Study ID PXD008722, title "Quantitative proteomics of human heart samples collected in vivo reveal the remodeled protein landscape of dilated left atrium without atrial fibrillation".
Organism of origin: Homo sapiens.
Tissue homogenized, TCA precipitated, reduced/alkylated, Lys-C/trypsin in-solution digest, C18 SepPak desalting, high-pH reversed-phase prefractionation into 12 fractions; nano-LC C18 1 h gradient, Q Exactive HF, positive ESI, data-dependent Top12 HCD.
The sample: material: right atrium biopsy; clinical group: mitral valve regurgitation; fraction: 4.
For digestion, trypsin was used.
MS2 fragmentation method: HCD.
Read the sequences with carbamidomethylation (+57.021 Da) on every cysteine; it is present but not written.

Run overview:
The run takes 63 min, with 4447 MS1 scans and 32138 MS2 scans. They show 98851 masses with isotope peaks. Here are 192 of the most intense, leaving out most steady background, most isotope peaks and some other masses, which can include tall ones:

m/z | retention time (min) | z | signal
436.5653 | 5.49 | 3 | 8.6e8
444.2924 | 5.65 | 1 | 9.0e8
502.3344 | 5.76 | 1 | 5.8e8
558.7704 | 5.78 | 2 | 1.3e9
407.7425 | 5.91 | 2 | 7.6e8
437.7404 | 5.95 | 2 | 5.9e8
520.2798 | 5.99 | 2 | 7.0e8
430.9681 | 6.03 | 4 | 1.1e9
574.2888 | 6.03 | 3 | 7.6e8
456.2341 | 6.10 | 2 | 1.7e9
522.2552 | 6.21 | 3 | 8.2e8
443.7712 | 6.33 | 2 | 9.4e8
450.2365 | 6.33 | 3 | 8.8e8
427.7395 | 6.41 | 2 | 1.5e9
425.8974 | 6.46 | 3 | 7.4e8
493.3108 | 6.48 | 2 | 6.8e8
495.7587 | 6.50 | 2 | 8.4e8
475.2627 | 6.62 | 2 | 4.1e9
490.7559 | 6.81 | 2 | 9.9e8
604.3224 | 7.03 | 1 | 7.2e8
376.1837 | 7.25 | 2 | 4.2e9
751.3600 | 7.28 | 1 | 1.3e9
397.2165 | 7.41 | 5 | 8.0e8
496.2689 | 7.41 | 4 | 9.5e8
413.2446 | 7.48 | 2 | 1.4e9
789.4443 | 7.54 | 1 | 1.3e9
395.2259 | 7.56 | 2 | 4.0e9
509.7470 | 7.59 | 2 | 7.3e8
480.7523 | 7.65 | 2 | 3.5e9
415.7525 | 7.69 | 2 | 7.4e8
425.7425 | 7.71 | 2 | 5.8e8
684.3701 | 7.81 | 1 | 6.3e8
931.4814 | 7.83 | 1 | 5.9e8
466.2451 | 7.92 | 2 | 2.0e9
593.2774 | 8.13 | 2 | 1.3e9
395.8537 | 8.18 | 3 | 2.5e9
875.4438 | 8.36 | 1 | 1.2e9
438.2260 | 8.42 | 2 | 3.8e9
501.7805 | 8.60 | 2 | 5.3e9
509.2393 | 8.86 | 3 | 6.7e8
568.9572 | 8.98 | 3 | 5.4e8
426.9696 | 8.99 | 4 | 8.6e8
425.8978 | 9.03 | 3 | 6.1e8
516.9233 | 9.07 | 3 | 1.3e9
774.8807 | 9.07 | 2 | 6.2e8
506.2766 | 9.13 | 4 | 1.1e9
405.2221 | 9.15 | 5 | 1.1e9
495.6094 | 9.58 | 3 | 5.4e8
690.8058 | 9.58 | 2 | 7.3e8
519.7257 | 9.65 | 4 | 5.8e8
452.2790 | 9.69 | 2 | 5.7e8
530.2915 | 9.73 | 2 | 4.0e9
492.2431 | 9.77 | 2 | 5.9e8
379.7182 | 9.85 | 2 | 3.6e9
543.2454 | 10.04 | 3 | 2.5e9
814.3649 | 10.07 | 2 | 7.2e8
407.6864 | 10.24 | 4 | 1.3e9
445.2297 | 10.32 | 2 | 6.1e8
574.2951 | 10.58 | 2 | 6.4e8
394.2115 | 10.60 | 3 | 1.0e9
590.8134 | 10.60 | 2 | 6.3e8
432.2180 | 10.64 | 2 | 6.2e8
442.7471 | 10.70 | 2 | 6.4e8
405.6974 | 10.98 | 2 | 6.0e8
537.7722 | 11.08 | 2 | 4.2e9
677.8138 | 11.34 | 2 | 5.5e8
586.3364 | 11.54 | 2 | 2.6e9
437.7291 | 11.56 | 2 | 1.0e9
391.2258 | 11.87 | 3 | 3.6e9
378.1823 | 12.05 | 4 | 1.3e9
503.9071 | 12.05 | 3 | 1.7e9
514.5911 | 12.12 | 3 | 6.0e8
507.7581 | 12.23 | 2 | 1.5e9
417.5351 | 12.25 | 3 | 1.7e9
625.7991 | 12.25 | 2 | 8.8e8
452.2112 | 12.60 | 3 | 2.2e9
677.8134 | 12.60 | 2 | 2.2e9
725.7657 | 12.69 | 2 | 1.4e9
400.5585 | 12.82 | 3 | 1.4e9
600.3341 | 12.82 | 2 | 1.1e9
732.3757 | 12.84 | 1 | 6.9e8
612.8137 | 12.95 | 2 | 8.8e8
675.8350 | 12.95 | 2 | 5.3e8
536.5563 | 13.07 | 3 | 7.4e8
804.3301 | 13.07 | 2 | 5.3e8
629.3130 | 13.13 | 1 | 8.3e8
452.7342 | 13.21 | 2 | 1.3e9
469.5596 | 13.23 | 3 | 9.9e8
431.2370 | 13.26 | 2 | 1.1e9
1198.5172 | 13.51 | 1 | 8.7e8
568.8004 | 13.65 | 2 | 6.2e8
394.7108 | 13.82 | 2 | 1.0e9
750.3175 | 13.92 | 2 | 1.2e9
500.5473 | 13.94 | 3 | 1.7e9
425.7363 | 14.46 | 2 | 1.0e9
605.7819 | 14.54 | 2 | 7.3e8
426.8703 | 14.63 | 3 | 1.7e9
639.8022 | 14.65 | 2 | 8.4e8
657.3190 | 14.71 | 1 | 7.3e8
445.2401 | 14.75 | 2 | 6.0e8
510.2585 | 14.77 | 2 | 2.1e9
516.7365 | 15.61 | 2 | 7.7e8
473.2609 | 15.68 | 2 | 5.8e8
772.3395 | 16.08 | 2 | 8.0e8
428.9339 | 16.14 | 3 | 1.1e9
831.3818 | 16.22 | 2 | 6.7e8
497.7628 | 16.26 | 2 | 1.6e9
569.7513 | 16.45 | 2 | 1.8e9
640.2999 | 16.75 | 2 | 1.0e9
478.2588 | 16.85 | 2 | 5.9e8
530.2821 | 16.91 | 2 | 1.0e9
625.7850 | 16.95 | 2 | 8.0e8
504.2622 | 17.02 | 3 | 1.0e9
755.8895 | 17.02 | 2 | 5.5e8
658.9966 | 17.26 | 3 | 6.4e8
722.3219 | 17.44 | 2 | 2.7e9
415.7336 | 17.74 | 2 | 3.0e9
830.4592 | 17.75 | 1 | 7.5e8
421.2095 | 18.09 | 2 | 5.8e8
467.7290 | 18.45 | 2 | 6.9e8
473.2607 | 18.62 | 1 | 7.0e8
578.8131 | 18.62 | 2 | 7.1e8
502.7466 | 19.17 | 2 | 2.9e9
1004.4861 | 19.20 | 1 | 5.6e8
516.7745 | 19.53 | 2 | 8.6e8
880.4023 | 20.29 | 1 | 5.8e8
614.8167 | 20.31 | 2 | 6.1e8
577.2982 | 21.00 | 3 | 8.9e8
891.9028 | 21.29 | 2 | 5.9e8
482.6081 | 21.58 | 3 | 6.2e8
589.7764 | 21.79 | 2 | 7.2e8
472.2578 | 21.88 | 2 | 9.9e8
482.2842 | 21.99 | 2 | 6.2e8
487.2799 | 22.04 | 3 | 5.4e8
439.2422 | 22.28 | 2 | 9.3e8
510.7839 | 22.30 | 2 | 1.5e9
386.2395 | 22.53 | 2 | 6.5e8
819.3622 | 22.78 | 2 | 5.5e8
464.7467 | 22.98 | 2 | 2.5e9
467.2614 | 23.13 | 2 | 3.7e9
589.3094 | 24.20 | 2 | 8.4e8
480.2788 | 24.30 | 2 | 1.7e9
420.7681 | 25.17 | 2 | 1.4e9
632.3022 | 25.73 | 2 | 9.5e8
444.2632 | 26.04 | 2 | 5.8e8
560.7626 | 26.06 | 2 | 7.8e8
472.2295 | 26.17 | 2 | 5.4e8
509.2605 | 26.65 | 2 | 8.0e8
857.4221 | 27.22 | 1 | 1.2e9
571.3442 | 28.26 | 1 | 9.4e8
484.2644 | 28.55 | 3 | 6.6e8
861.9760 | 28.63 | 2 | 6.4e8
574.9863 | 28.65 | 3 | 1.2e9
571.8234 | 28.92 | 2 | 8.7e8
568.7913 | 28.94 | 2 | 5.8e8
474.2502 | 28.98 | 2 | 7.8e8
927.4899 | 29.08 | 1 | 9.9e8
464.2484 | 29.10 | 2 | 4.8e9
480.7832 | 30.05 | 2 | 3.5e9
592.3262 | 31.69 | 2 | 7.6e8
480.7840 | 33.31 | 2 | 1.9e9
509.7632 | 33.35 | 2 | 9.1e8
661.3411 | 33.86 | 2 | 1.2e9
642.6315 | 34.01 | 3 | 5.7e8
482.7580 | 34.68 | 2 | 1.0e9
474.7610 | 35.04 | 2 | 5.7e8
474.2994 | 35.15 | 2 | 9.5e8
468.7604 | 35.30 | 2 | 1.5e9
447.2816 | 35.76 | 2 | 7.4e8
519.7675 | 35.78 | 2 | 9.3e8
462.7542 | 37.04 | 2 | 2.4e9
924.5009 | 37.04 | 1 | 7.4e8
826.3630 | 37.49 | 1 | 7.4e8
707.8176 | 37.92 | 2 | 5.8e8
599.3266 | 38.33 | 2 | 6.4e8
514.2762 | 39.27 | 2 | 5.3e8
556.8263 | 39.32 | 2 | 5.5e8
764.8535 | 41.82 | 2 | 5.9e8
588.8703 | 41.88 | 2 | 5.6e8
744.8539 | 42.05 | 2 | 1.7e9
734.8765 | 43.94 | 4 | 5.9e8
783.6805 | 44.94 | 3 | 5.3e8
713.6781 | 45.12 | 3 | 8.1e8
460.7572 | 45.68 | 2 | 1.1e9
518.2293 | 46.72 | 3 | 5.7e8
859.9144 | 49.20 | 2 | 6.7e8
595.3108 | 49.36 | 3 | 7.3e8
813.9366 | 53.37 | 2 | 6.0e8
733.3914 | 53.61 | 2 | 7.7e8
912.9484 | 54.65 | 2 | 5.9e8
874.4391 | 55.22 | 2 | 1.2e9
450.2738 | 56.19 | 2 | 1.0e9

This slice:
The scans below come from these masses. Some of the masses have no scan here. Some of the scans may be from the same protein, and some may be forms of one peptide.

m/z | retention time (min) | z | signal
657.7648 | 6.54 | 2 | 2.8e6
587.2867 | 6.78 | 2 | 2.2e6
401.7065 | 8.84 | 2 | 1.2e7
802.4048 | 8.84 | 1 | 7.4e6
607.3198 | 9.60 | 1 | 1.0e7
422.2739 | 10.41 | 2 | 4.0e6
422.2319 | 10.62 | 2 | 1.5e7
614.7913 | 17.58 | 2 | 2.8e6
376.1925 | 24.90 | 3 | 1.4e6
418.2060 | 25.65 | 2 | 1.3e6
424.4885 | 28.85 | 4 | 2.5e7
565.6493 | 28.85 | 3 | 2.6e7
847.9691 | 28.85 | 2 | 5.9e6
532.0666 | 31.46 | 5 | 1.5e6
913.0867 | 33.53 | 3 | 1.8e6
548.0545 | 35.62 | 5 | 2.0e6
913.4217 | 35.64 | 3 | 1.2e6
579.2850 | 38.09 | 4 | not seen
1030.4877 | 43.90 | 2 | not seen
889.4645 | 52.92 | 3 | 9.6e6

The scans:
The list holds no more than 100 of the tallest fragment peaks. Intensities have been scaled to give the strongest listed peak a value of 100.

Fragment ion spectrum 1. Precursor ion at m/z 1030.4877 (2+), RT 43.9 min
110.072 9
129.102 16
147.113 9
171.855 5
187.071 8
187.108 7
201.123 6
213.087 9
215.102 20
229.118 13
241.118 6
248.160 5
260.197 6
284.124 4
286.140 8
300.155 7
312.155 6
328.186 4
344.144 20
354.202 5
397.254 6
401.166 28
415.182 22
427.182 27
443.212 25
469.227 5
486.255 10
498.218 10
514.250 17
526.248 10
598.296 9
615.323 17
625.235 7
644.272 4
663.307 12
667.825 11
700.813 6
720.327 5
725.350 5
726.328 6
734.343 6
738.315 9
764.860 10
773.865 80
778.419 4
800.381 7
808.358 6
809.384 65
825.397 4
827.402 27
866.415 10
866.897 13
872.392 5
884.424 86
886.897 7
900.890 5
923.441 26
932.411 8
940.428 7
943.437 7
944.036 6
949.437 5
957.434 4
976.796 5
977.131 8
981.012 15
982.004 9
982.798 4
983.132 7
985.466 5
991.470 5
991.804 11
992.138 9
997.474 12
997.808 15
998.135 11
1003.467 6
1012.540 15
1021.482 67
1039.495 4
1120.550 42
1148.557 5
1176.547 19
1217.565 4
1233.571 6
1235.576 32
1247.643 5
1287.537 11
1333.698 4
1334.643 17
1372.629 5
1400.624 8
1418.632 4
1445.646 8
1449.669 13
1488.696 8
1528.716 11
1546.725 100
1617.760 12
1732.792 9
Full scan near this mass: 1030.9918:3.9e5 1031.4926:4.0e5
Top candidate: VDIDAPDVDVHGPDW[Dioxidation]HLK
Confidence: 90%
Could also be: none close
From: Neuroblast differentiation-associated protein AHNAK (AHNAK, Q09666)
Annotation: 110.072 [immonium H], 129.102 [y1-18], 147.113 [y1], 187.071 [DA internal], 187.108 [a2], 201.123 [DI-28 internal], 213.087 [PD internal], 215.102 [b2], 229.118 [DI internal], 260.197 [y2], 284.124 [DAP internal], 300.155 [IDA internal], 312.155 [PDV internal], 328.186 [b3], 344.144 [DID internal], 397.254 [y3], 415.182 [DIDA internal], 427.182 [PDVD internal], 443.212 [b4], 486.255 [a5], 514.250 [b5], 526.248 [PDVDV internal], 598.296 [y4-17], 615.323 [y4], 663.307 [PDVDVH internal], 667.825 [y11^2], 726.328 [b7], 764.860 [y13-18^2], 773.865 [y13^2], 800.381 [y14-18^2], 809.384 [y14^2], 825.397 [b8], 827.402 [y6], 866.415 [y7-18], 866.897 [y15^2], 884.424 [y7], 900.890 [b16^2], 923.441 [y16^2], 940.428 [b9], 957.434 [b17^2], 1003.467 [y8-18], 1021.482 [y8], 1039.495 [b10], 1120.550 [y9], 1148.557 [a11], 1176.547 [b11], 1217.565 [y10-18], 1233.571 [b12], 1235.576 [y10], 1334.643 [y11], 1445.646 [b14], 1449.669 [y12], 1528.716 [y13-18], 1546.725 [y13], 1617.760 [y14], 1732.792 [y15]

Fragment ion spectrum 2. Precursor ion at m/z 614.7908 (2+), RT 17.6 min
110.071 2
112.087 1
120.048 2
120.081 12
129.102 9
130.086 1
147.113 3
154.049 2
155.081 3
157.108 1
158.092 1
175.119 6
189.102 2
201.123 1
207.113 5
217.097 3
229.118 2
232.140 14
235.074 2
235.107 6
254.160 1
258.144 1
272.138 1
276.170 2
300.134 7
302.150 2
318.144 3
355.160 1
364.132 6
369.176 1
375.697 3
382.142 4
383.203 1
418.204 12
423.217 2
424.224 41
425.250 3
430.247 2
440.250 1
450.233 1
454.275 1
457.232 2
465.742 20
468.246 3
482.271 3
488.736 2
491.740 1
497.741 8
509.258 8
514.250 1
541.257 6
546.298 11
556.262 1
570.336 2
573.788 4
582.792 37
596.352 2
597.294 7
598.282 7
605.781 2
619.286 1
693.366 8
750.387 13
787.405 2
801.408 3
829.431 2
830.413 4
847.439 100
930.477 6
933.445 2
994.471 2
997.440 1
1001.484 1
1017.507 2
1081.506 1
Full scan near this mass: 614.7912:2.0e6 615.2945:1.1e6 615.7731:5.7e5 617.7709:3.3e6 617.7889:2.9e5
Top candidate: FSM[Oxidation]PGFKGEGR
Confidence: 99%
Could also be: none close
From: Neuroblast differentiation-associated protein AHNAK (AHNAK, Q09666)
Annotation: 112.087 [immonium R-17], 120.081 [immonium F], 155.081 [PG internal], 157.108 [y1-18], 158.092 [y1-17], 175.119 [y1], 207.113 [a2], 217.097 [b2-18], 232.140 [y2], 235.074 [SM[Oxidation] internal], 235.107 [b2], 276.170 [FK internal], 302.150 [PGF internal], 318.144 [b3-64], 364.132 [b3-18], 375.697 [y7^2], 382.142 [b3], 418.204 [y4], 424.224 [y8^2], 465.742 [y9-64^2], 488.736 [y9-18^2], 497.741 [y9^2], 509.258 [y10-64^2], 541.257 [y10^2], 546.298 [y5], 582.792 [precursor-64^2], 605.781 [precursor-18^2], 619.286 [b6-64], 693.366 [y6], 750.387 [y7], 829.431 [y8-18], 830.413 [y8-17], 847.439 [y8], 930.477 [y9-64], 933.445 [b9-64], 994.471 [y9], 997.440 [b9], 1017.507 [y10-64], 1081.506 [y10]

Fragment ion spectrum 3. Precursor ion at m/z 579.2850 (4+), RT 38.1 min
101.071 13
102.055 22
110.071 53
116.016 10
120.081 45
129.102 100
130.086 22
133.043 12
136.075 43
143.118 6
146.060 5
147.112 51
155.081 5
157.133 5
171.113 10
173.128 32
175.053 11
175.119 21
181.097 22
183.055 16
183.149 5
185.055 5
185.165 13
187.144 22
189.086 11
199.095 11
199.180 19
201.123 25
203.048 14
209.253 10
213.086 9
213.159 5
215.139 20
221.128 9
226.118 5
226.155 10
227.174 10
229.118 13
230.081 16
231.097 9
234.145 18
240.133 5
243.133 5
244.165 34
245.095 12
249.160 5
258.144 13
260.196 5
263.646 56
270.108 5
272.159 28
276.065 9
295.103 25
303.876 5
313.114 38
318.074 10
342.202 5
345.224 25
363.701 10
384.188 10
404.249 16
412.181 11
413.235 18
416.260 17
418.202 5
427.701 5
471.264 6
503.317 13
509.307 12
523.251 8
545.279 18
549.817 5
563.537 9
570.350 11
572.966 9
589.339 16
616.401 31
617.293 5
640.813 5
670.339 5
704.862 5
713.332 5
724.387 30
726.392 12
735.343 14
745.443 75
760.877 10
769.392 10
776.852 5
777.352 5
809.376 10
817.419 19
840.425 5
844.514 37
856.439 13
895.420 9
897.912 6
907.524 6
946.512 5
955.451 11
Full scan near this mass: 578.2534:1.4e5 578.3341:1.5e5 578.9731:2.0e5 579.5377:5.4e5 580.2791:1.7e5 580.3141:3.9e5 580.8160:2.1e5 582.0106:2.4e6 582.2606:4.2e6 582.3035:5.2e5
Top candidate: M[Oxidation]PTFSTPGAKGEGPDVHMTLPK
Confidence: 90%
Could also be: none close
From: Neuroblast differentiation-associated protein AHNAK (AHNAK, Q09666)
Annotation: 102.055 [immonium E], 110.071 [immonium H], 120.081 [immonium F], 129.102 [y1-18], 130.086 [y1-17], 147.112 [y1], 181.097 [b2-64], 226.118 [PGA internal], 226.155 [y2-18], 244.165 [y2], 245.095 [b2], 270.108 [GPD internal], 363.701 [y6^2], 413.235 [y7^2], 545.279 [y16^3], 589.339 [y5], 617.293 [b6-64], 640.813 [y12^2], 704.862 [y13^2], 726.392 [y6], 817.419 [y16^2]

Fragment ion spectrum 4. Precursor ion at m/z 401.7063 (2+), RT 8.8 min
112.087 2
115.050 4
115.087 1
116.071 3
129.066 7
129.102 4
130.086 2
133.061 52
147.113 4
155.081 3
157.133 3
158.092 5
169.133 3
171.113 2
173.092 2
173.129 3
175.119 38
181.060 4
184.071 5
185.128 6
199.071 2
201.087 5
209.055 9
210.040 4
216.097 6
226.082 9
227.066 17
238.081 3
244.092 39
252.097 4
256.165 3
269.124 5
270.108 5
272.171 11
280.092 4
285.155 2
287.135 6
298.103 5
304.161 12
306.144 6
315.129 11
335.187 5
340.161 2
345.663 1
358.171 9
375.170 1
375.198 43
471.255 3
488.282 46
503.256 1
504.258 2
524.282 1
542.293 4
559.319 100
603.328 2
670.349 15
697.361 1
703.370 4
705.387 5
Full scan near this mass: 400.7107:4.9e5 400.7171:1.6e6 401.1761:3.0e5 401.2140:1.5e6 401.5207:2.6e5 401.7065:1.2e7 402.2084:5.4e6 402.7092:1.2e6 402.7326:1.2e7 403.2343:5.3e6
Top candidate: DQALAER
Confidence: 99%
Could also be: none close
From: Methylmalonyl-CoA mutase, mitochondrial (MMUT, P22033)
Annotation: 112.087 [immonium R-17], 157.133 [AL-28 internal], 158.092 [y1-17], 173.092 [AE-28 internal], 175.119 [y1], 185.128 [AL internal], 201.087 [AE internal], 216.097 [a2], 226.082 [b2-18], 227.066 [b2-17], 244.092 [b2], 256.165 [ALA internal], 287.135 [a3], 298.103 [b3-17], 304.161 [y2], 315.129 [b3], 335.187 [y6-18^2], 358.171 [y3-17], 375.198 [y3], 471.255 [y4-17], 488.282 [y4], 542.293 [y5-17], 559.319 [y5], 670.349 [y6-17]

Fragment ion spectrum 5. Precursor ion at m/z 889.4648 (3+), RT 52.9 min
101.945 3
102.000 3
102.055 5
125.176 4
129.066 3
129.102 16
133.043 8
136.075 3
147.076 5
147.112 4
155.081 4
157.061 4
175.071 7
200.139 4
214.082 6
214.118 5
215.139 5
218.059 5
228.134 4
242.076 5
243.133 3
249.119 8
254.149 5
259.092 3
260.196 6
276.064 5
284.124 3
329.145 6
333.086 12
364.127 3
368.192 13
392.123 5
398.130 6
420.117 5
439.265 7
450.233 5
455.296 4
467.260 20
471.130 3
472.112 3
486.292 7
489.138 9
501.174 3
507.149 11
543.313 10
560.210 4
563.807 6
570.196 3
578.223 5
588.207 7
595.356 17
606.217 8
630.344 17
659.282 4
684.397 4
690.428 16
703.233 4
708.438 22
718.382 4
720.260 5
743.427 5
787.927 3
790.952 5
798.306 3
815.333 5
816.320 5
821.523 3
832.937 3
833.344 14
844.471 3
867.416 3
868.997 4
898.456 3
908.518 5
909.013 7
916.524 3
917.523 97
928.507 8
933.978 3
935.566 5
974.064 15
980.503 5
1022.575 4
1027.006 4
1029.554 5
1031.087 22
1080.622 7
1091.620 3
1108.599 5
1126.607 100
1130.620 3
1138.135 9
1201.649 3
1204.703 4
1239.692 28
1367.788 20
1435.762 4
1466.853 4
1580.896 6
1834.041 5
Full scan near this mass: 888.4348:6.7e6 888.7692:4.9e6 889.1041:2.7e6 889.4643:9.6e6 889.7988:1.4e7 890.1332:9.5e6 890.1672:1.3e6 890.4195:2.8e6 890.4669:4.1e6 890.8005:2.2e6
Top candidate: SSGCDVNLPGVNVKLPTGQISGPEIK
Confidence: 99%
Could also be: none close
From: Neuroblast differentiation-associated protein AHNAK (AHNAK, Q09666)
Annotation: 102.055 [immonium E], 129.102 [y1-18], 133.043 [immonium C(cam)], 147.076 [a2], 147.112 [y1], 155.081 [PG internal], 157.061 [b2-18], 175.071 [b2], 200.139 [NL-28 internal], 214.082 [b3-18], 214.118 [VN internal], 215.139 [EI-28 internal], 218.059 [GC internal], 228.134 [NL internal], 243.133 [EI internal], 254.149 [PGV internal], 260.196 [y2], 276.064 [CD internal], 284.124 [GPE internal], 329.145 [DVN internal], 333.086 [GCD internal], 364.127 [a4], 368.192 [PGVN internal], 392.123 [b4], 420.117 [SGCD internal], 455.296 [NVKL internal], 467.260 [PGVNV internal], 486.292 [y4], 489.138 [b5-18], 507.149 [b5], 543.313 [y5], 563.807 [y11^2], 578.223 [a6], 588.207 [b6-18], 595.356 [PGVNVK internal], 606.217 [b6], 630.344 [y6], 684.397 [y13^2], 703.233 [b7-17], 720.260 [b7], 743.427 [y7], 790.952 [y15^2], 815.333 [b8-18], 816.320 [b8-17], 833.344 [b8], 868.997 [y17^2], 898.456 [b18^2], 908.518 [y18-18^2], 909.013 [y18-17^2], 917.523 [y18^2], 928.507 [y9], 974.064 [y19^2], 1022.575 [y20-17^2], 1029.554 [y10], 1031.087 [y20^2], 1080.622 [y21^2], 1108.599 [y11-18], 1126.607 [y11], 1138.135 [y22^2], 1239.692 [y12], 1367.788 [y13], 1466.853 [y14], 1580.896 [y15], 1834.041 [y18]

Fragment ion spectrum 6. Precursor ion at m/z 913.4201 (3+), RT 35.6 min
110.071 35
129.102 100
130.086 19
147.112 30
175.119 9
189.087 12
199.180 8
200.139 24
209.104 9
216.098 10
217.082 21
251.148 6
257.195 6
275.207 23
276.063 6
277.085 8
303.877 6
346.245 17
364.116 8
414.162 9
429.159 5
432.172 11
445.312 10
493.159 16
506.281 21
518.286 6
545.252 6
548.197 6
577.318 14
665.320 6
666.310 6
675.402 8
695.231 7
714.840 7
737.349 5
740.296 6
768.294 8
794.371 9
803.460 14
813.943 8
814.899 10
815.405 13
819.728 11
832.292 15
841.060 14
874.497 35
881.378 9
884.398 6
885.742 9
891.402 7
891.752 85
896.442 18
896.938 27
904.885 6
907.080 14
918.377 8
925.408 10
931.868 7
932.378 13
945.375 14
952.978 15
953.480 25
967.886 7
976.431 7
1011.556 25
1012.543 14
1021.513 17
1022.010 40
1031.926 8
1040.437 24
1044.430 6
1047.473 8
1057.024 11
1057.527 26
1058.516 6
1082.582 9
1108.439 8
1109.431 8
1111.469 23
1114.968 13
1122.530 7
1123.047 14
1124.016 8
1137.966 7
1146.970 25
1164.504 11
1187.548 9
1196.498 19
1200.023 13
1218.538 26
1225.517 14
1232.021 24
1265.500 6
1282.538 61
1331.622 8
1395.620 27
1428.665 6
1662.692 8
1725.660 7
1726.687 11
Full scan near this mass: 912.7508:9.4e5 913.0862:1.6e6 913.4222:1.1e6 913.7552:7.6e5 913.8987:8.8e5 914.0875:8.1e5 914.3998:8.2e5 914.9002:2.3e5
Top candidate: SEM[Oxidation]EMAHLYSLCDAAHAQTEVAKK via the M+2 peak
Confidence: 99%
Could also be: none close
From: Mitochondrial import receptor subunit TOM70 (TOMM70, O94826)
Annotation: 110.071 [immonium H], 129.102 [y1-18], 130.086 [y1-17], 147.112 [y1], 189.087 [a2], 217.082 [b2], 257.195 [y2-18], 275.207 [y2], 346.245 [y3], 364.116 [b3], 429.159 [b4-64], 445.312 [y4], 493.159 [b4], 506.281 [y9^2], 577.318 [y11^2], 675.402 [y6], 695.231 [b6], 714.840 [y13^2], 768.294 [b7-64], 803.460 [y7], 814.899 [y15^2], 815.405 [y15^2 isotope], 832.292 [b7], 874.497 [y8], 881.378 [b8-64], 896.442 [y16^2], 896.938 [y16^2 isotope], 907.080 [precursor-17^3], 931.868 [b16^2], 932.378 [b16^2 isotope], 945.375 [b8], 952.978 [y17^2], 953.480 [y17^2 isotope], 1011.556 [y9], 1021.513 [y18^2], 1022.010 [y18^2 isotope], 1057.024 [y19^2], 1057.527 [y19^2 isotope], 1082.582 [y10], 1108.439 [b9], 1137.966 [b20-17^2]

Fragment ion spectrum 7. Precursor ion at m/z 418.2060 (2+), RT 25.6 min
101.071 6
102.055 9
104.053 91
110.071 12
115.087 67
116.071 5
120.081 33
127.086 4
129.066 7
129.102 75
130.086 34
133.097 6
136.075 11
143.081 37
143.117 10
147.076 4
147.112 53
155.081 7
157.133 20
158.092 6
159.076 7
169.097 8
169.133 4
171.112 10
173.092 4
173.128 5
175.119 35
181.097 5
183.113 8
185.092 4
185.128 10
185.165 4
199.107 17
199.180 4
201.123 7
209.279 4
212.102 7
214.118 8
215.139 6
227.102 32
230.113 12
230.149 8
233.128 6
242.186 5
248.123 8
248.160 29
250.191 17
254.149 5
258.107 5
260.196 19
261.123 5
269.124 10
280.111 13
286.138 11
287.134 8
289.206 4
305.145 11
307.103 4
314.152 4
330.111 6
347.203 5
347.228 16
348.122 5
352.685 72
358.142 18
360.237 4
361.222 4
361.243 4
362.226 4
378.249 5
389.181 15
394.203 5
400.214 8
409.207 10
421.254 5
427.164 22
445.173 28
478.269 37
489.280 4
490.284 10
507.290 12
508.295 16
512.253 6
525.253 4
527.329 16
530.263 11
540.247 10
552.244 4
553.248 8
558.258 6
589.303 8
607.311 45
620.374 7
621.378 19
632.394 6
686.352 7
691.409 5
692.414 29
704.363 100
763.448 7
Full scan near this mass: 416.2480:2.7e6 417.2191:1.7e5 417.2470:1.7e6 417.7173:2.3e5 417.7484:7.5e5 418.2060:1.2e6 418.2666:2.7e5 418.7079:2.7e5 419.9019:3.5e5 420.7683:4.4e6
Top candidate: MPEMSIK
Confidence: 99%
Could also be: none close
From: Neuroblast differentiation-associated protein AHNAK (AHNAK, Q09666)
Annotation: 102.055 [immonium E], 104.053 [immonium M], 129.102 [y1-18], 130.086 [y1-17], 147.112 [y1], 242.186 [y2-18], 260.196 [y2], 330.111 [EMS-18 internal], 347.228 [y3], 348.122 [EMS internal], 352.685 [y6^2], 358.142 [b3], 445.173 [PEMS internal], 478.269 [y4], 558.258 [PEMSI internal], 589.303 [y5-18], 607.311 [y5], 686.352 [y6-18], 704.363 [y6]

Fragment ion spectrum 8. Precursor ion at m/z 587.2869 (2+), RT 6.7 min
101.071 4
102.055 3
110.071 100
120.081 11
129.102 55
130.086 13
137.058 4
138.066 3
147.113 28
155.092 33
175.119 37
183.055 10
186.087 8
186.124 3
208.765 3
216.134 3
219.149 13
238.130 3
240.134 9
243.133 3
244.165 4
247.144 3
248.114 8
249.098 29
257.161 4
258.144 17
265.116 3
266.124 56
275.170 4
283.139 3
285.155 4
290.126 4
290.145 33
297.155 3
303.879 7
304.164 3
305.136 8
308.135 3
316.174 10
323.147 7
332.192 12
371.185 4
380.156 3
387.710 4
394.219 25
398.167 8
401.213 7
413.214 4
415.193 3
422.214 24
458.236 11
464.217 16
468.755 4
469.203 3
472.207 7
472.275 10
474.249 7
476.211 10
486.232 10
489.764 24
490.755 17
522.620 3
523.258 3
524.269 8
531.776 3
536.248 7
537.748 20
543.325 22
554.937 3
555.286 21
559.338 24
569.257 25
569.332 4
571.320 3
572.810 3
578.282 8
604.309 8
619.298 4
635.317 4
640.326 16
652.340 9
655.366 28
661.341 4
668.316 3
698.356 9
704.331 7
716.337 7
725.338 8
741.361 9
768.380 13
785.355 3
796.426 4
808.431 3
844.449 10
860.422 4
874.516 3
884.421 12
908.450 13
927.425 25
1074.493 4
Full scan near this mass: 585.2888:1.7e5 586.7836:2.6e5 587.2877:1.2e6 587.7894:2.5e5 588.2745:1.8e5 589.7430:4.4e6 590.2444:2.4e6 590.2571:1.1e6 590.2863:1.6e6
Top candidate: VFGEHKAN[Deamidated]DR
Confidence: 99%
Could also be: none close
From: Methylmalonyl-CoA mutase, mitochondrial (MMUT, P22033)
Annotation: 102.055 [immonium E], 110.071 [immonium H], 120.081 [immonium F], 175.119 [y1], 219.149 [a2], 247.144 [b2], 290.145 [y2], 304.164 [b3], 371.185 [y6^2], 415.193 [b4-18], 464.217 [y8^2], 476.211 [y4], 537.748 [y9^2], 578.282 [precursor-18^2], 604.309 [y5], 698.356 [b6], 741.361 [y6], 884.421 [b8], 927.425 [y8], 1074.493 [y9]

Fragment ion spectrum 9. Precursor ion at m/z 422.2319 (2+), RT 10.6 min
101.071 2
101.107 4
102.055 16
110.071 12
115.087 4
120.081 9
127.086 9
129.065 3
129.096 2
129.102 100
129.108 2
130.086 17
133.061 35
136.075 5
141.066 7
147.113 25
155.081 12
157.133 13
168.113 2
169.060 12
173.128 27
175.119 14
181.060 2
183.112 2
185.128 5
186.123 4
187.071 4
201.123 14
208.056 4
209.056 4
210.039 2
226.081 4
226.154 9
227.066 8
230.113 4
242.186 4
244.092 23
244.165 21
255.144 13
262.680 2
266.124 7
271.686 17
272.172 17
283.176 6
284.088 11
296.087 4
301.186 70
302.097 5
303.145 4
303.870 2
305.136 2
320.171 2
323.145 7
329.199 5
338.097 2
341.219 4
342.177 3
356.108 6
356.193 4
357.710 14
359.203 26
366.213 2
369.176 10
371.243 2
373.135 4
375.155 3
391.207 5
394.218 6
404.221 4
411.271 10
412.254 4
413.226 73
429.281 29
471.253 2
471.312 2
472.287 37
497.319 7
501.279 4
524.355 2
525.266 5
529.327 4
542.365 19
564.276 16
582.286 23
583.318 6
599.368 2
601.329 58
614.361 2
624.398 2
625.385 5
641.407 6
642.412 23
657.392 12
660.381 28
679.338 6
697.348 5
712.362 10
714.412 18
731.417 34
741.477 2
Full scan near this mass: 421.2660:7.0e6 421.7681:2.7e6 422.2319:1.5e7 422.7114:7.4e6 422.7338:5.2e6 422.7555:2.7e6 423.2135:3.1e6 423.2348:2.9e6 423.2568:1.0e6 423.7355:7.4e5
Top candidate: EGDLKGPK
Confidence: 99%
Could also be: none close
From: Neuroblast differentiation-associated protein AHNAK (AHNAK, Q09666)
Annotation: 101.107 [immonium K], 102.055 [a1], 129.102 [y1-18], 130.086 [y1-17], 147.113 [y1], 169.060 [b2-18], 187.071 [b2], 226.154 [y2-18], 244.165 [y2], 271.686 [y5^2], 283.176 [y3-18], 284.088 [b3-18], 301.186 [y3], 302.097 [b3], 329.199 [y6^2], 357.710 [y7^2], 411.271 [y4-18], 412.254 [y4-17], 413.226 [precursor-18^2], 429.281 [y4], 525.266 [b5-18], 542.365 [y5], 582.286 [b6-18], 657.392 [y6], 679.338 [b7-18], 697.348 [b7], 714.412 [y7]

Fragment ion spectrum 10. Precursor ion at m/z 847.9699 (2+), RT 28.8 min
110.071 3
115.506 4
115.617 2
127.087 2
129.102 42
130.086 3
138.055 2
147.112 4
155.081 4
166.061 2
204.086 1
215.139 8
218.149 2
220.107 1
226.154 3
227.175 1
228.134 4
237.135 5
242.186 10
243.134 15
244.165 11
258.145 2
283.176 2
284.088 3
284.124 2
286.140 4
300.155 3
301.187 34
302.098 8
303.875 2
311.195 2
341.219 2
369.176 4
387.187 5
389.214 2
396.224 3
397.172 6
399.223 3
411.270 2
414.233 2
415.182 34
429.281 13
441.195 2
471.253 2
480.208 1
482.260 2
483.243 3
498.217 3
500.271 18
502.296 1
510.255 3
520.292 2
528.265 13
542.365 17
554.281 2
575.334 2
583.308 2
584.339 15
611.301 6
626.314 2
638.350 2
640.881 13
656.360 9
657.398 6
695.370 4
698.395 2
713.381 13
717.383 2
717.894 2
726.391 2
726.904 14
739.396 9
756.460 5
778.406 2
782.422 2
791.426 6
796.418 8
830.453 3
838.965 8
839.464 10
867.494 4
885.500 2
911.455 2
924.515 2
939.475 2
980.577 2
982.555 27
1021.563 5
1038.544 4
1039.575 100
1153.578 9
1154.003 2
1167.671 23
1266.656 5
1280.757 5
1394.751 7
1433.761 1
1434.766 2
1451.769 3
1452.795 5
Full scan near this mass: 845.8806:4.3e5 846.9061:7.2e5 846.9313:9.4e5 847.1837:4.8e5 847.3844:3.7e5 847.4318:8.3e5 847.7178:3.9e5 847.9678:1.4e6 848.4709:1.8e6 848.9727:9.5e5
Top candidate: LEGDLKGPEVDIKGPK
Confidence: 99%
Could also be: none close
From: Neuroblast differentiation-associated protein AHNAK (AHNAK, Q09666)
Annotation: 127.087 [GP-28 internal], 129.102 [y1-18], 130.086 [y1-17], 147.112 [y1], 155.081 [GP internal], 215.139 [a2], 226.154 [y2-18], 242.186 [LK internal], 243.134 [b2], 244.165 [y2], 283.176 [y3-18], 284.088 [EGD-18 internal], 284.124 [GPE internal], 286.140 [GDL internal], 300.155 [b3], 301.187 [y3], 302.098 [EGD internal], 387.187 [a4], 397.172 [b4-18], 411.270 [y4-18], 414.233 [GDLK internal], 415.182 [b4], 429.281 [y4], 441.195 [PEVD internal], 500.271 [a5], 510.255 [b5-18], 520.292 [y10^2], 528.265 [b5], 542.365 [y5], 554.281 [PEVDI internal], 575.334 [y11-18^2], 584.339 [y11^2], 638.350 [b6-18], 640.881 [y12^2], 656.360 [b6], 657.398 [y6], 695.370 [b7-18], 698.395 [y13^2], 713.381 [b7], 717.383 [b14-18^2], 717.894 [y14-18^2], 726.391 [b14^2], 726.904 [y14^2], 756.460 [y7], 782.422 [y15-18^2], 791.426 [y15^2], 838.965 [precursor-18^2], 839.464 [precursor-18^2 isotope], 867.494 [y8-18], 885.500 [y8], 939.475 [b9], 982.555 [y9], 1021.563 [y10-18], 1038.544 [b10], 1039.575 [y10], 1153.578 [b11], 1167.671 [y11], 1266.656 [b12], 1280.757 [y12], 1394.751 [b13], 1433.761 [b14-18], 1434.766 [b14-18 isotope], 1451.769 [b14], 1452.795 [y14]

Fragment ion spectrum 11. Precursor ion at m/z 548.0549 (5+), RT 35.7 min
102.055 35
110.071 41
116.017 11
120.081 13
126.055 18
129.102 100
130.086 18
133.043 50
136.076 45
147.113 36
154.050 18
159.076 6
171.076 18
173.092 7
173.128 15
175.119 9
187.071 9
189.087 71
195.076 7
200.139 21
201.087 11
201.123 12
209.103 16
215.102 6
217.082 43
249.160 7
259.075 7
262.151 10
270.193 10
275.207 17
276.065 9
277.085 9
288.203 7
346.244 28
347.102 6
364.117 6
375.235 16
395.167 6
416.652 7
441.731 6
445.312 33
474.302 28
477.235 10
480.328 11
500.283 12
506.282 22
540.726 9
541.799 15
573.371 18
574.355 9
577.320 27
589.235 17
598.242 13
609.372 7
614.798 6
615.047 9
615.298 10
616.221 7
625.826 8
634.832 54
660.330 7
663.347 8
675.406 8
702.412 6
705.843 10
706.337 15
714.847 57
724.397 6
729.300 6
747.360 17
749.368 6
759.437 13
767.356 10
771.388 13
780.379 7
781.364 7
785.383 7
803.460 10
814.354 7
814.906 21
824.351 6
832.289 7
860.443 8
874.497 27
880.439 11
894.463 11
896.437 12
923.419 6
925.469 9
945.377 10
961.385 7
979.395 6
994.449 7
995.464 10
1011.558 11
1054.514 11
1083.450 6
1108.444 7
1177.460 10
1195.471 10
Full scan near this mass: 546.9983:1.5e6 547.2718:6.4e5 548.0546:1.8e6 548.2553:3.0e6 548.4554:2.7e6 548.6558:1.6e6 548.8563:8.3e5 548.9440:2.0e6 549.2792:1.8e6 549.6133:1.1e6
Top candidate: SEM[Oxidation]EMAHLYSLCDAAHAQTEVAKK
Confidence: 80%
Could also be: SEMEM[Oxidation]AHLYSLCDAAHAQTEVAKK (15%)
These differ only in where the modification sits.
From: Mitochondrial import receptor subunit TOM70 (TOMM70, O94826)
Annotation (best match): 102.055 [immonium E], 110.071 [immonium H], 129.102 [y1-18], 130.086 [y1-17], 133.043 [immonium C(cam)], 136.076 [immonium Y], 147.113 [y1], 159.076 [DA-28 internal], 173.128 [SL-28 internal], 187.071 [DA internal], 189.087 [a2], 200.139 [AK internal], 201.123 [SL internal], 209.103 [AH internal], 217.082 [b2], 259.075 [EM[Oxidation]-18 internal], 275.207 [y2], 276.065 [CD internal], 277.085 [EM[Oxidation] internal], 346.244 [y3], 347.102 [CDA internal], 364.117 [b3], 395.167 [DAAH internal], 416.652 [b7^2], 445.312 [y4], 506.282 [y9^2], 541.799 [y10^2], 574.355 [y5], 577.320 [y11^2], 589.235 [b10-18^2], 598.242 [b10^2], 625.826 [y12-18^2], 634.832 [y12^2], 675.406 [y6], 705.843 [y13-18^2], 706.337 [y13-17^2], 714.847 [y13^2], 771.388 [y14^2], 803.460 [y7], 814.906 [y15^2], 832.289 [b7], 874.497 [y8], 896.437 [y16^2], 945.377 [b8], 1011.558 [y9], 1108.444 [b9], 1177.460 [b10-18], 1195.471 [b10]

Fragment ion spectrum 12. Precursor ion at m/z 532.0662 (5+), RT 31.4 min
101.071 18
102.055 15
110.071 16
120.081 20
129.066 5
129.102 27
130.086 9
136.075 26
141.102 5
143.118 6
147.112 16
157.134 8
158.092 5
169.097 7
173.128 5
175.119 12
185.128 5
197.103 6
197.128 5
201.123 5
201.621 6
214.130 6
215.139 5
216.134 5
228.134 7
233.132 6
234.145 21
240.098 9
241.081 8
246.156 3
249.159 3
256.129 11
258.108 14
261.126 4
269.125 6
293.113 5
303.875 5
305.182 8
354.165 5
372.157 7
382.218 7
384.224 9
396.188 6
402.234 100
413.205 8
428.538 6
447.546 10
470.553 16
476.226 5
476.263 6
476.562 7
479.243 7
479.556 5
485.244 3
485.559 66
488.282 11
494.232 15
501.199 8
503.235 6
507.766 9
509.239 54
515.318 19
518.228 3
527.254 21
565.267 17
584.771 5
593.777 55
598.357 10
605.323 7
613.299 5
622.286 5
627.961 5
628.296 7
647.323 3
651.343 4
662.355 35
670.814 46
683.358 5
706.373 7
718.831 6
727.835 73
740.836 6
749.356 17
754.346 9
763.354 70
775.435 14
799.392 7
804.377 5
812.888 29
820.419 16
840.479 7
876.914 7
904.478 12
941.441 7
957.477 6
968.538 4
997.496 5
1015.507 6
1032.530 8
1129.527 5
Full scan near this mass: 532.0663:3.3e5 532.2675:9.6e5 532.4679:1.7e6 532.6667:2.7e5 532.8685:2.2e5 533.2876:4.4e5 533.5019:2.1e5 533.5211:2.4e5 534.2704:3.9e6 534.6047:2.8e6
Top candidate: GRPAPGFHHGDGPGNAVQEIM[Oxidation]IPASK
Confidence: 99%
Could also be: none close
From: Far upstream element-binding protein 1 (FUBP1, Q96AE4)
Annotation: 101.071 [immonium Q], 102.055 [immonium E], 110.071 [immonium H], 120.081 [immonium F], 129.102 [y1-18], 130.086 [y1-17], 141.102 [PA-28 internal], 147.112 [y1], 169.097 [PA internal], 197.103 [b2-17], 201.621 [y4^2], 214.130 [b2], 216.134 [y2-18], 228.134 [VQ internal], 233.132 [IM[Oxidation]-28 internal], 234.145 [y2], 240.098 [QE-18 internal], 249.159 [y5-18^2], 256.129 [PAS internal], 258.108 [QE internal], 261.126 [IM[Oxidation] internal], 269.125 [PGN internal], 305.182 [y3], 382.218 [b4], 384.224 [y4-18], 396.188 [b12^3], 402.234 [y4], 428.538 [b13^3], 447.546 [b14^3], 479.243 [b9^2], 485.559 [b15^3], 507.766 [y9-18^2], 509.239 [b16^3], 515.318 [y5], 518.228 [QEIM[Oxidation] internal], 565.267 [b11^2], 584.771 [b12-18^2], 593.777 [b12^2], 598.357 [y6-64], 627.961 [b19^3], 628.296 [b19^3 isotope], 662.355 [y6], 670.814 [b14^2], 683.358 [b7], 718.831 [b15-18^2], 727.835 [b15^2], 754.346 [b16-18^2], 763.354 [b16^2], 775.435 [y7], 804.377 [b17-17^2], 812.888 [b17^2], 820.419 [b8], 840.479 [y8-64], 876.914 [b18^2], 904.478 [y8], 941.441 [b19^2], 957.477 [b9], 968.538 [y9-64], 1015.507 [y9-17], 1032.530 [y9], 1129.527 [b11]

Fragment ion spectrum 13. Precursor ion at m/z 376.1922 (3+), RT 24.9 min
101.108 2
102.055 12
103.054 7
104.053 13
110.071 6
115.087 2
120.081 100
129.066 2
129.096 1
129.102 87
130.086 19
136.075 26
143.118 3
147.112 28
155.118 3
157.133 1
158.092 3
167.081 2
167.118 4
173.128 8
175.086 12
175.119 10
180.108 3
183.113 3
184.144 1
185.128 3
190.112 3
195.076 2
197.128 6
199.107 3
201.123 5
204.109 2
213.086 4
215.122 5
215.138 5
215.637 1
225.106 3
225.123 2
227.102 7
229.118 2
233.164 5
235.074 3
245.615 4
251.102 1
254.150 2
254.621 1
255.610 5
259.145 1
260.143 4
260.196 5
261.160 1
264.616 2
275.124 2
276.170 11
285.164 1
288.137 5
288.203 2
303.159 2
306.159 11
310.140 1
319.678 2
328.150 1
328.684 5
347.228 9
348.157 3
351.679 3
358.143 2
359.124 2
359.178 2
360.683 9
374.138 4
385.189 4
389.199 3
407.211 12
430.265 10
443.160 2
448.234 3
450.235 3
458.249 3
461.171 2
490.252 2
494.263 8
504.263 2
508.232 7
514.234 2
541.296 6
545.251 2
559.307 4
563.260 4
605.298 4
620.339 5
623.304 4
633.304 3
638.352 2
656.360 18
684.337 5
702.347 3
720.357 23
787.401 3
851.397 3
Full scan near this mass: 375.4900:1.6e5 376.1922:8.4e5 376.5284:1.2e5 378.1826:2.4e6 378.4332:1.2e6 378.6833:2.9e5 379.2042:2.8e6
Against scan 7, the neutral mass is about 291.16 Da heavier. The peaks in common include that scan's y1, y2 and y3.
Top candidate: FKMPEM[Oxidation]SIK
Confidence: 99%
Could also be: none close
From: Neuroblast differentiation-associated protein AHNAK (AHNAK, Q09666)
Annotation: 101.108 [immonium K], 102.055 [immonium E], 104.053 [immonium M], 120.081 [immonium F], 129.102 [y1-18], 130.086 [y1-17], 147.112 [y1], 204.109 [b3^2], 259.145 [b2-17], 260.196 [y2], 276.170 [b2], 328.684 [y6-64^2], 347.228 [y3], 348.157 [M[Oxidation]SI internal], 351.679 [y6-18^2], 358.143 [MPE internal], 360.683 [y6^2], 374.138 [PEM[Oxidation] internal], 389.199 [b3-18], 407.211 [b3], 430.265 [y4-64], 458.249 [y8-64^2], 461.171 [PEM[Oxidation]S internal], 490.252 [y8^2], 494.263 [y4], 504.263 [b4], 559.307 [y5-64], 605.298 [y5-18], 623.304 [y5], 633.304 [b5], 656.360 [y6-64], 702.347 [y6-18], 720.357 [y6], 787.401 [y7-64], 851.397 [y7]

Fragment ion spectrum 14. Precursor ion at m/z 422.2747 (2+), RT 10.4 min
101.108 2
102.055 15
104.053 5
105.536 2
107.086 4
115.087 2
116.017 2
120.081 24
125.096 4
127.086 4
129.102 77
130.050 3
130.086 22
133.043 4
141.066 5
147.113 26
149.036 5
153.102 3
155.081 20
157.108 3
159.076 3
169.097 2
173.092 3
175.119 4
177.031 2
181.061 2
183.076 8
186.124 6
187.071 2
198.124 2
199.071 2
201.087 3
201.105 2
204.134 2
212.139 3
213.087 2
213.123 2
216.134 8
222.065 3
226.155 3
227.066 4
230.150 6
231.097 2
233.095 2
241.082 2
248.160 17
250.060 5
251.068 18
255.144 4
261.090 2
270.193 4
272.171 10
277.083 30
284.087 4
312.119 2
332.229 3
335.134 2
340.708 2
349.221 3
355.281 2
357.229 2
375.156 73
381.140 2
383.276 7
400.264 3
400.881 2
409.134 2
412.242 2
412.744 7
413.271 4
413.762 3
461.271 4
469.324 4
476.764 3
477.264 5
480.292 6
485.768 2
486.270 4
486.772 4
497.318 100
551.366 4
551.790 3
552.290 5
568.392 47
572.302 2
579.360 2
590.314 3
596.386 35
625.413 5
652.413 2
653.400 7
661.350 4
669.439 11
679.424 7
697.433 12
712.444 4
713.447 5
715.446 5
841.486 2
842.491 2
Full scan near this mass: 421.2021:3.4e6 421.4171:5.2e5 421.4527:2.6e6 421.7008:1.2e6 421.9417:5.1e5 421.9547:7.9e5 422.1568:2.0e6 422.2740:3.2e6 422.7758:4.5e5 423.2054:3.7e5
Top candidate: RILNVTK
Confidence: 50%
Could also be: RIINVTK (50%)
These differ only by I and L, which have the same mass.
From: Contactin-4 (CNTN4, Q8IWV2) (or a close relative)
Annotation (best match): 101.108 [immonium K], 129.102 [y1-18], 130.086 [y1-17], 147.113 [y1], 230.150 [y2-18], 248.160 [y2], 270.193 [b2], 340.708 [b6-17^2], 349.221 [b6^2], 355.281 [a3], 383.276 [b3], 413.271 [precursor-18^2], 413.762 [precursor-17^2], 461.271 [y4], 469.324 [a4], 480.292 [b4-17], 497.318 [b4], 568.392 [a5], 579.360 [b5-17], 596.386 [b5], 669.439 [a6], 679.424 [b6-18], 697.433 [b6]

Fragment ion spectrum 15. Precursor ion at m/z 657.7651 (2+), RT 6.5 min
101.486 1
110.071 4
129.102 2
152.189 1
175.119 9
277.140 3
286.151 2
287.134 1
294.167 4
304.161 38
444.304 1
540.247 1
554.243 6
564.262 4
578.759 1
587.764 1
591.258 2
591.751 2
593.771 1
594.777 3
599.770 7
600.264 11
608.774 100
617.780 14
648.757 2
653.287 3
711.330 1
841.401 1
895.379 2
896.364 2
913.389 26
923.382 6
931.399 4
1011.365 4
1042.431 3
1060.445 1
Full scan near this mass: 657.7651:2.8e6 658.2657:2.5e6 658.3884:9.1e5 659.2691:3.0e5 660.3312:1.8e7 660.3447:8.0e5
Top candidate: HRSNS[Phospho]FSDER
Confidence: 50%
Could also be: HRS[Phospho]NSFSDER (50%)
These differ only in where the modification sits.
From: Neuroblast differentiation-associated protein AHNAK (AHNAK, Q09666)
Annotation (best match): 110.071 [immonium H], 175.119 [y1], 277.140 [b2-17], 286.151 [y2-18], 287.134 [y2-17], 294.167 [b2], 304.161 [y2], 540.247 [y9-98^2], 564.262 [b5-98], 608.774 [precursor-98^2], 648.757 [precursor-18^2], 653.287 [y5], 711.330 [b6-98], 913.389 [b8-98], 923.382 [y8-98], 1011.365 [b8], 1042.431 [b9-98]

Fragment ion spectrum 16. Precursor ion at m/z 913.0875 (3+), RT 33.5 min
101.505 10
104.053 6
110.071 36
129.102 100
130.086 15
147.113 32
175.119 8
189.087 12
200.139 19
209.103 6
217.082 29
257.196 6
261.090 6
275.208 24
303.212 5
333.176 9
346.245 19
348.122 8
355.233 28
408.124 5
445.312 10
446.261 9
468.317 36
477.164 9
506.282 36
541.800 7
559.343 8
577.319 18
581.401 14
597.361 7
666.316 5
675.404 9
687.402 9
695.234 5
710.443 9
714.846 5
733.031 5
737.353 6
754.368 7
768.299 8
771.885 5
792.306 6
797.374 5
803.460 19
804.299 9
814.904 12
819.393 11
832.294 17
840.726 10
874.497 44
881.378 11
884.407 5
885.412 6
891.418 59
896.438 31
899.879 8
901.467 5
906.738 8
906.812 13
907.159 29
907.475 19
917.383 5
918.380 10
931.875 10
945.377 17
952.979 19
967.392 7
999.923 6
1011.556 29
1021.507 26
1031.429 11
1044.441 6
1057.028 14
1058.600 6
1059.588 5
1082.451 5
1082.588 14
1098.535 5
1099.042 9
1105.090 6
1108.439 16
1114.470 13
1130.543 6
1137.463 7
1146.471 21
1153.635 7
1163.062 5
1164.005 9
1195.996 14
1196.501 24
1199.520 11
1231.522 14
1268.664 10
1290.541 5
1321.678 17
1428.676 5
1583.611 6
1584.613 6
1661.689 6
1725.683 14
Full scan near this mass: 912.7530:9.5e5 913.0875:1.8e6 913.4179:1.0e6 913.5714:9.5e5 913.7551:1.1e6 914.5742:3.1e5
Top candidate: SEMEM[Oxidation]AHLYSLCDAAHAQTEVAKK via the M+1 peak
Confidence: 99%
Could also be: none close
From: Mitochondrial import receptor subunit TOM70 (TOMM70, O94826)
Annotation: 104.053 [immonium M], 110.071 [immonium H], 129.102 [y1-18], 130.086 [y1-17], 147.113 [y1], 189.087 [a2], 200.139 [AK internal], 209.103 [AH internal], 217.082 [b2], 257.196 [y2-18], 261.090 [EM internal], 275.208 [y2], 346.245 [y3], 348.122 [b3], 408.124 [MEM[Oxidation] internal], 445.312 [y4], 477.164 [b4], 506.282 [y9^2], 541.800 [y10^2], 577.319 [y11^2], 675.404 [y6], 695.234 [b6], 714.846 [y13^2], 768.299 [b7-64], 792.306 [b13^2], 803.460 [y7], 804.299 [a7], 814.904 [y15^2], 832.294 [b7], 840.726 [y22^3], 874.497 [y8], 881.378 [b8-64], 891.418 [precursor-64^3], 896.438 [y16^2], 906.738 [precursor-18^3], 917.383 [a8], 918.380 [a8 isotope], 931.875 [b16^2], 945.377 [b8], 952.979 [y17^2], 967.392 [b17^2], 1011.556 [y9], 1021.507 [y18^2], 1031.429 [b18^2], 1044.441 [b9-64], 1057.028 [y19^2], 1082.588 [y10], 1108.439 [b9], 1130.543 [y20^2], 1137.463 [b20-18^2], 1146.471 [b20^2], 1153.635 [y11], 1195.996 [b21^2], 1196.501 [b21^2 isotope], 1231.522 [b22^2], 1268.664 [y12], 1290.541 [b11-18], 1428.676 [y13], 1583.611 [b13], 1584.613 [b13 isotope], 1661.689 [b15-64], 1725.683 [b15]

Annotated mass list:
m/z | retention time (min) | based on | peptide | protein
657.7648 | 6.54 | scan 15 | HRSNS[Phospho]FSDER (site uncertain) | AHNAK
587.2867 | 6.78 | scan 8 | VFGEHKAN[Deamidated]DR | MMUT
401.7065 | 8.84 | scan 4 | DQALAER | MMUT
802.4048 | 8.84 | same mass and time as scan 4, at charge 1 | DQALAER | MMUT
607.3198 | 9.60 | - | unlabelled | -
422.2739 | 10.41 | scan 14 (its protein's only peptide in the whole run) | RILNVTK (I or L uncertain) | CNTN4 (or a close relative) (rests on one peptide)
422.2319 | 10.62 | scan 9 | EGDLKGPK | AHNAK
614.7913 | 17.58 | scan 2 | FSM[Oxidation]PGFKGEGR | AHNAK
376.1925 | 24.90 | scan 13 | FKMPEM[Oxidation]SIK | AHNAK
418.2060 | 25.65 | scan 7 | MPEMSIK | AHNAK
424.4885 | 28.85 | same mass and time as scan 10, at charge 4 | LEGDLKGPEVDIKGPK | AHNAK
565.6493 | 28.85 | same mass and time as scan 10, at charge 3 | LEGDLKGPEVDIKGPK | AHNAK
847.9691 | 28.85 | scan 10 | LEGDLKGPEVDIKGPK | AHNAK
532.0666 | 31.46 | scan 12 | GRPAPGFHHGDGPGNAVQEIM[Oxidation]IPASK | FUBP1
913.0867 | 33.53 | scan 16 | SEMEM[Oxidation]AHLYSLCDAAHAQTEVAKK via the M+1 peak | TOMM70
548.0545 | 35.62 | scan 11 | SEM[Oxidation]EMAHLYSLCDAAHAQTEVAKK (site uncertain) | TOMM70
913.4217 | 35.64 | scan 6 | SEM[Oxidation]EMAHLYSLCDAAHAQTEVAKK via the M+2 peak | TOMM70
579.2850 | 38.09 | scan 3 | M[Oxidation]PTFSTPGAKGEGPDVHMTLPK | AHNAK
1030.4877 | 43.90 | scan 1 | VDIDAPDVDVHGPDW[Dioxidation]HLK | AHNAK
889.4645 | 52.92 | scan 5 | SSGCDVNLPGVNVKLPTGQISGPEIK | AHNAK

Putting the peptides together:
- Scans 1, 2, 3, 5, 7, 9, 10, 13 and 15: 9 peptides of Neuroblast differentiation-associated protein AHNAK (AHNAK, Q09666). These scans cover residues 633-654, 731-748, 972-979, 1262-1272, 1439-1447, 3568-3583, 5499-5524 and 5778-5787 of its 5890 residues.
- Scans 4 and 8: 2 peptides of Methylmalonyl-CoA mutase, mitochondrial (MMUT, P22033). These scans cover residues 526-532 and 572-581 of its 750 residues.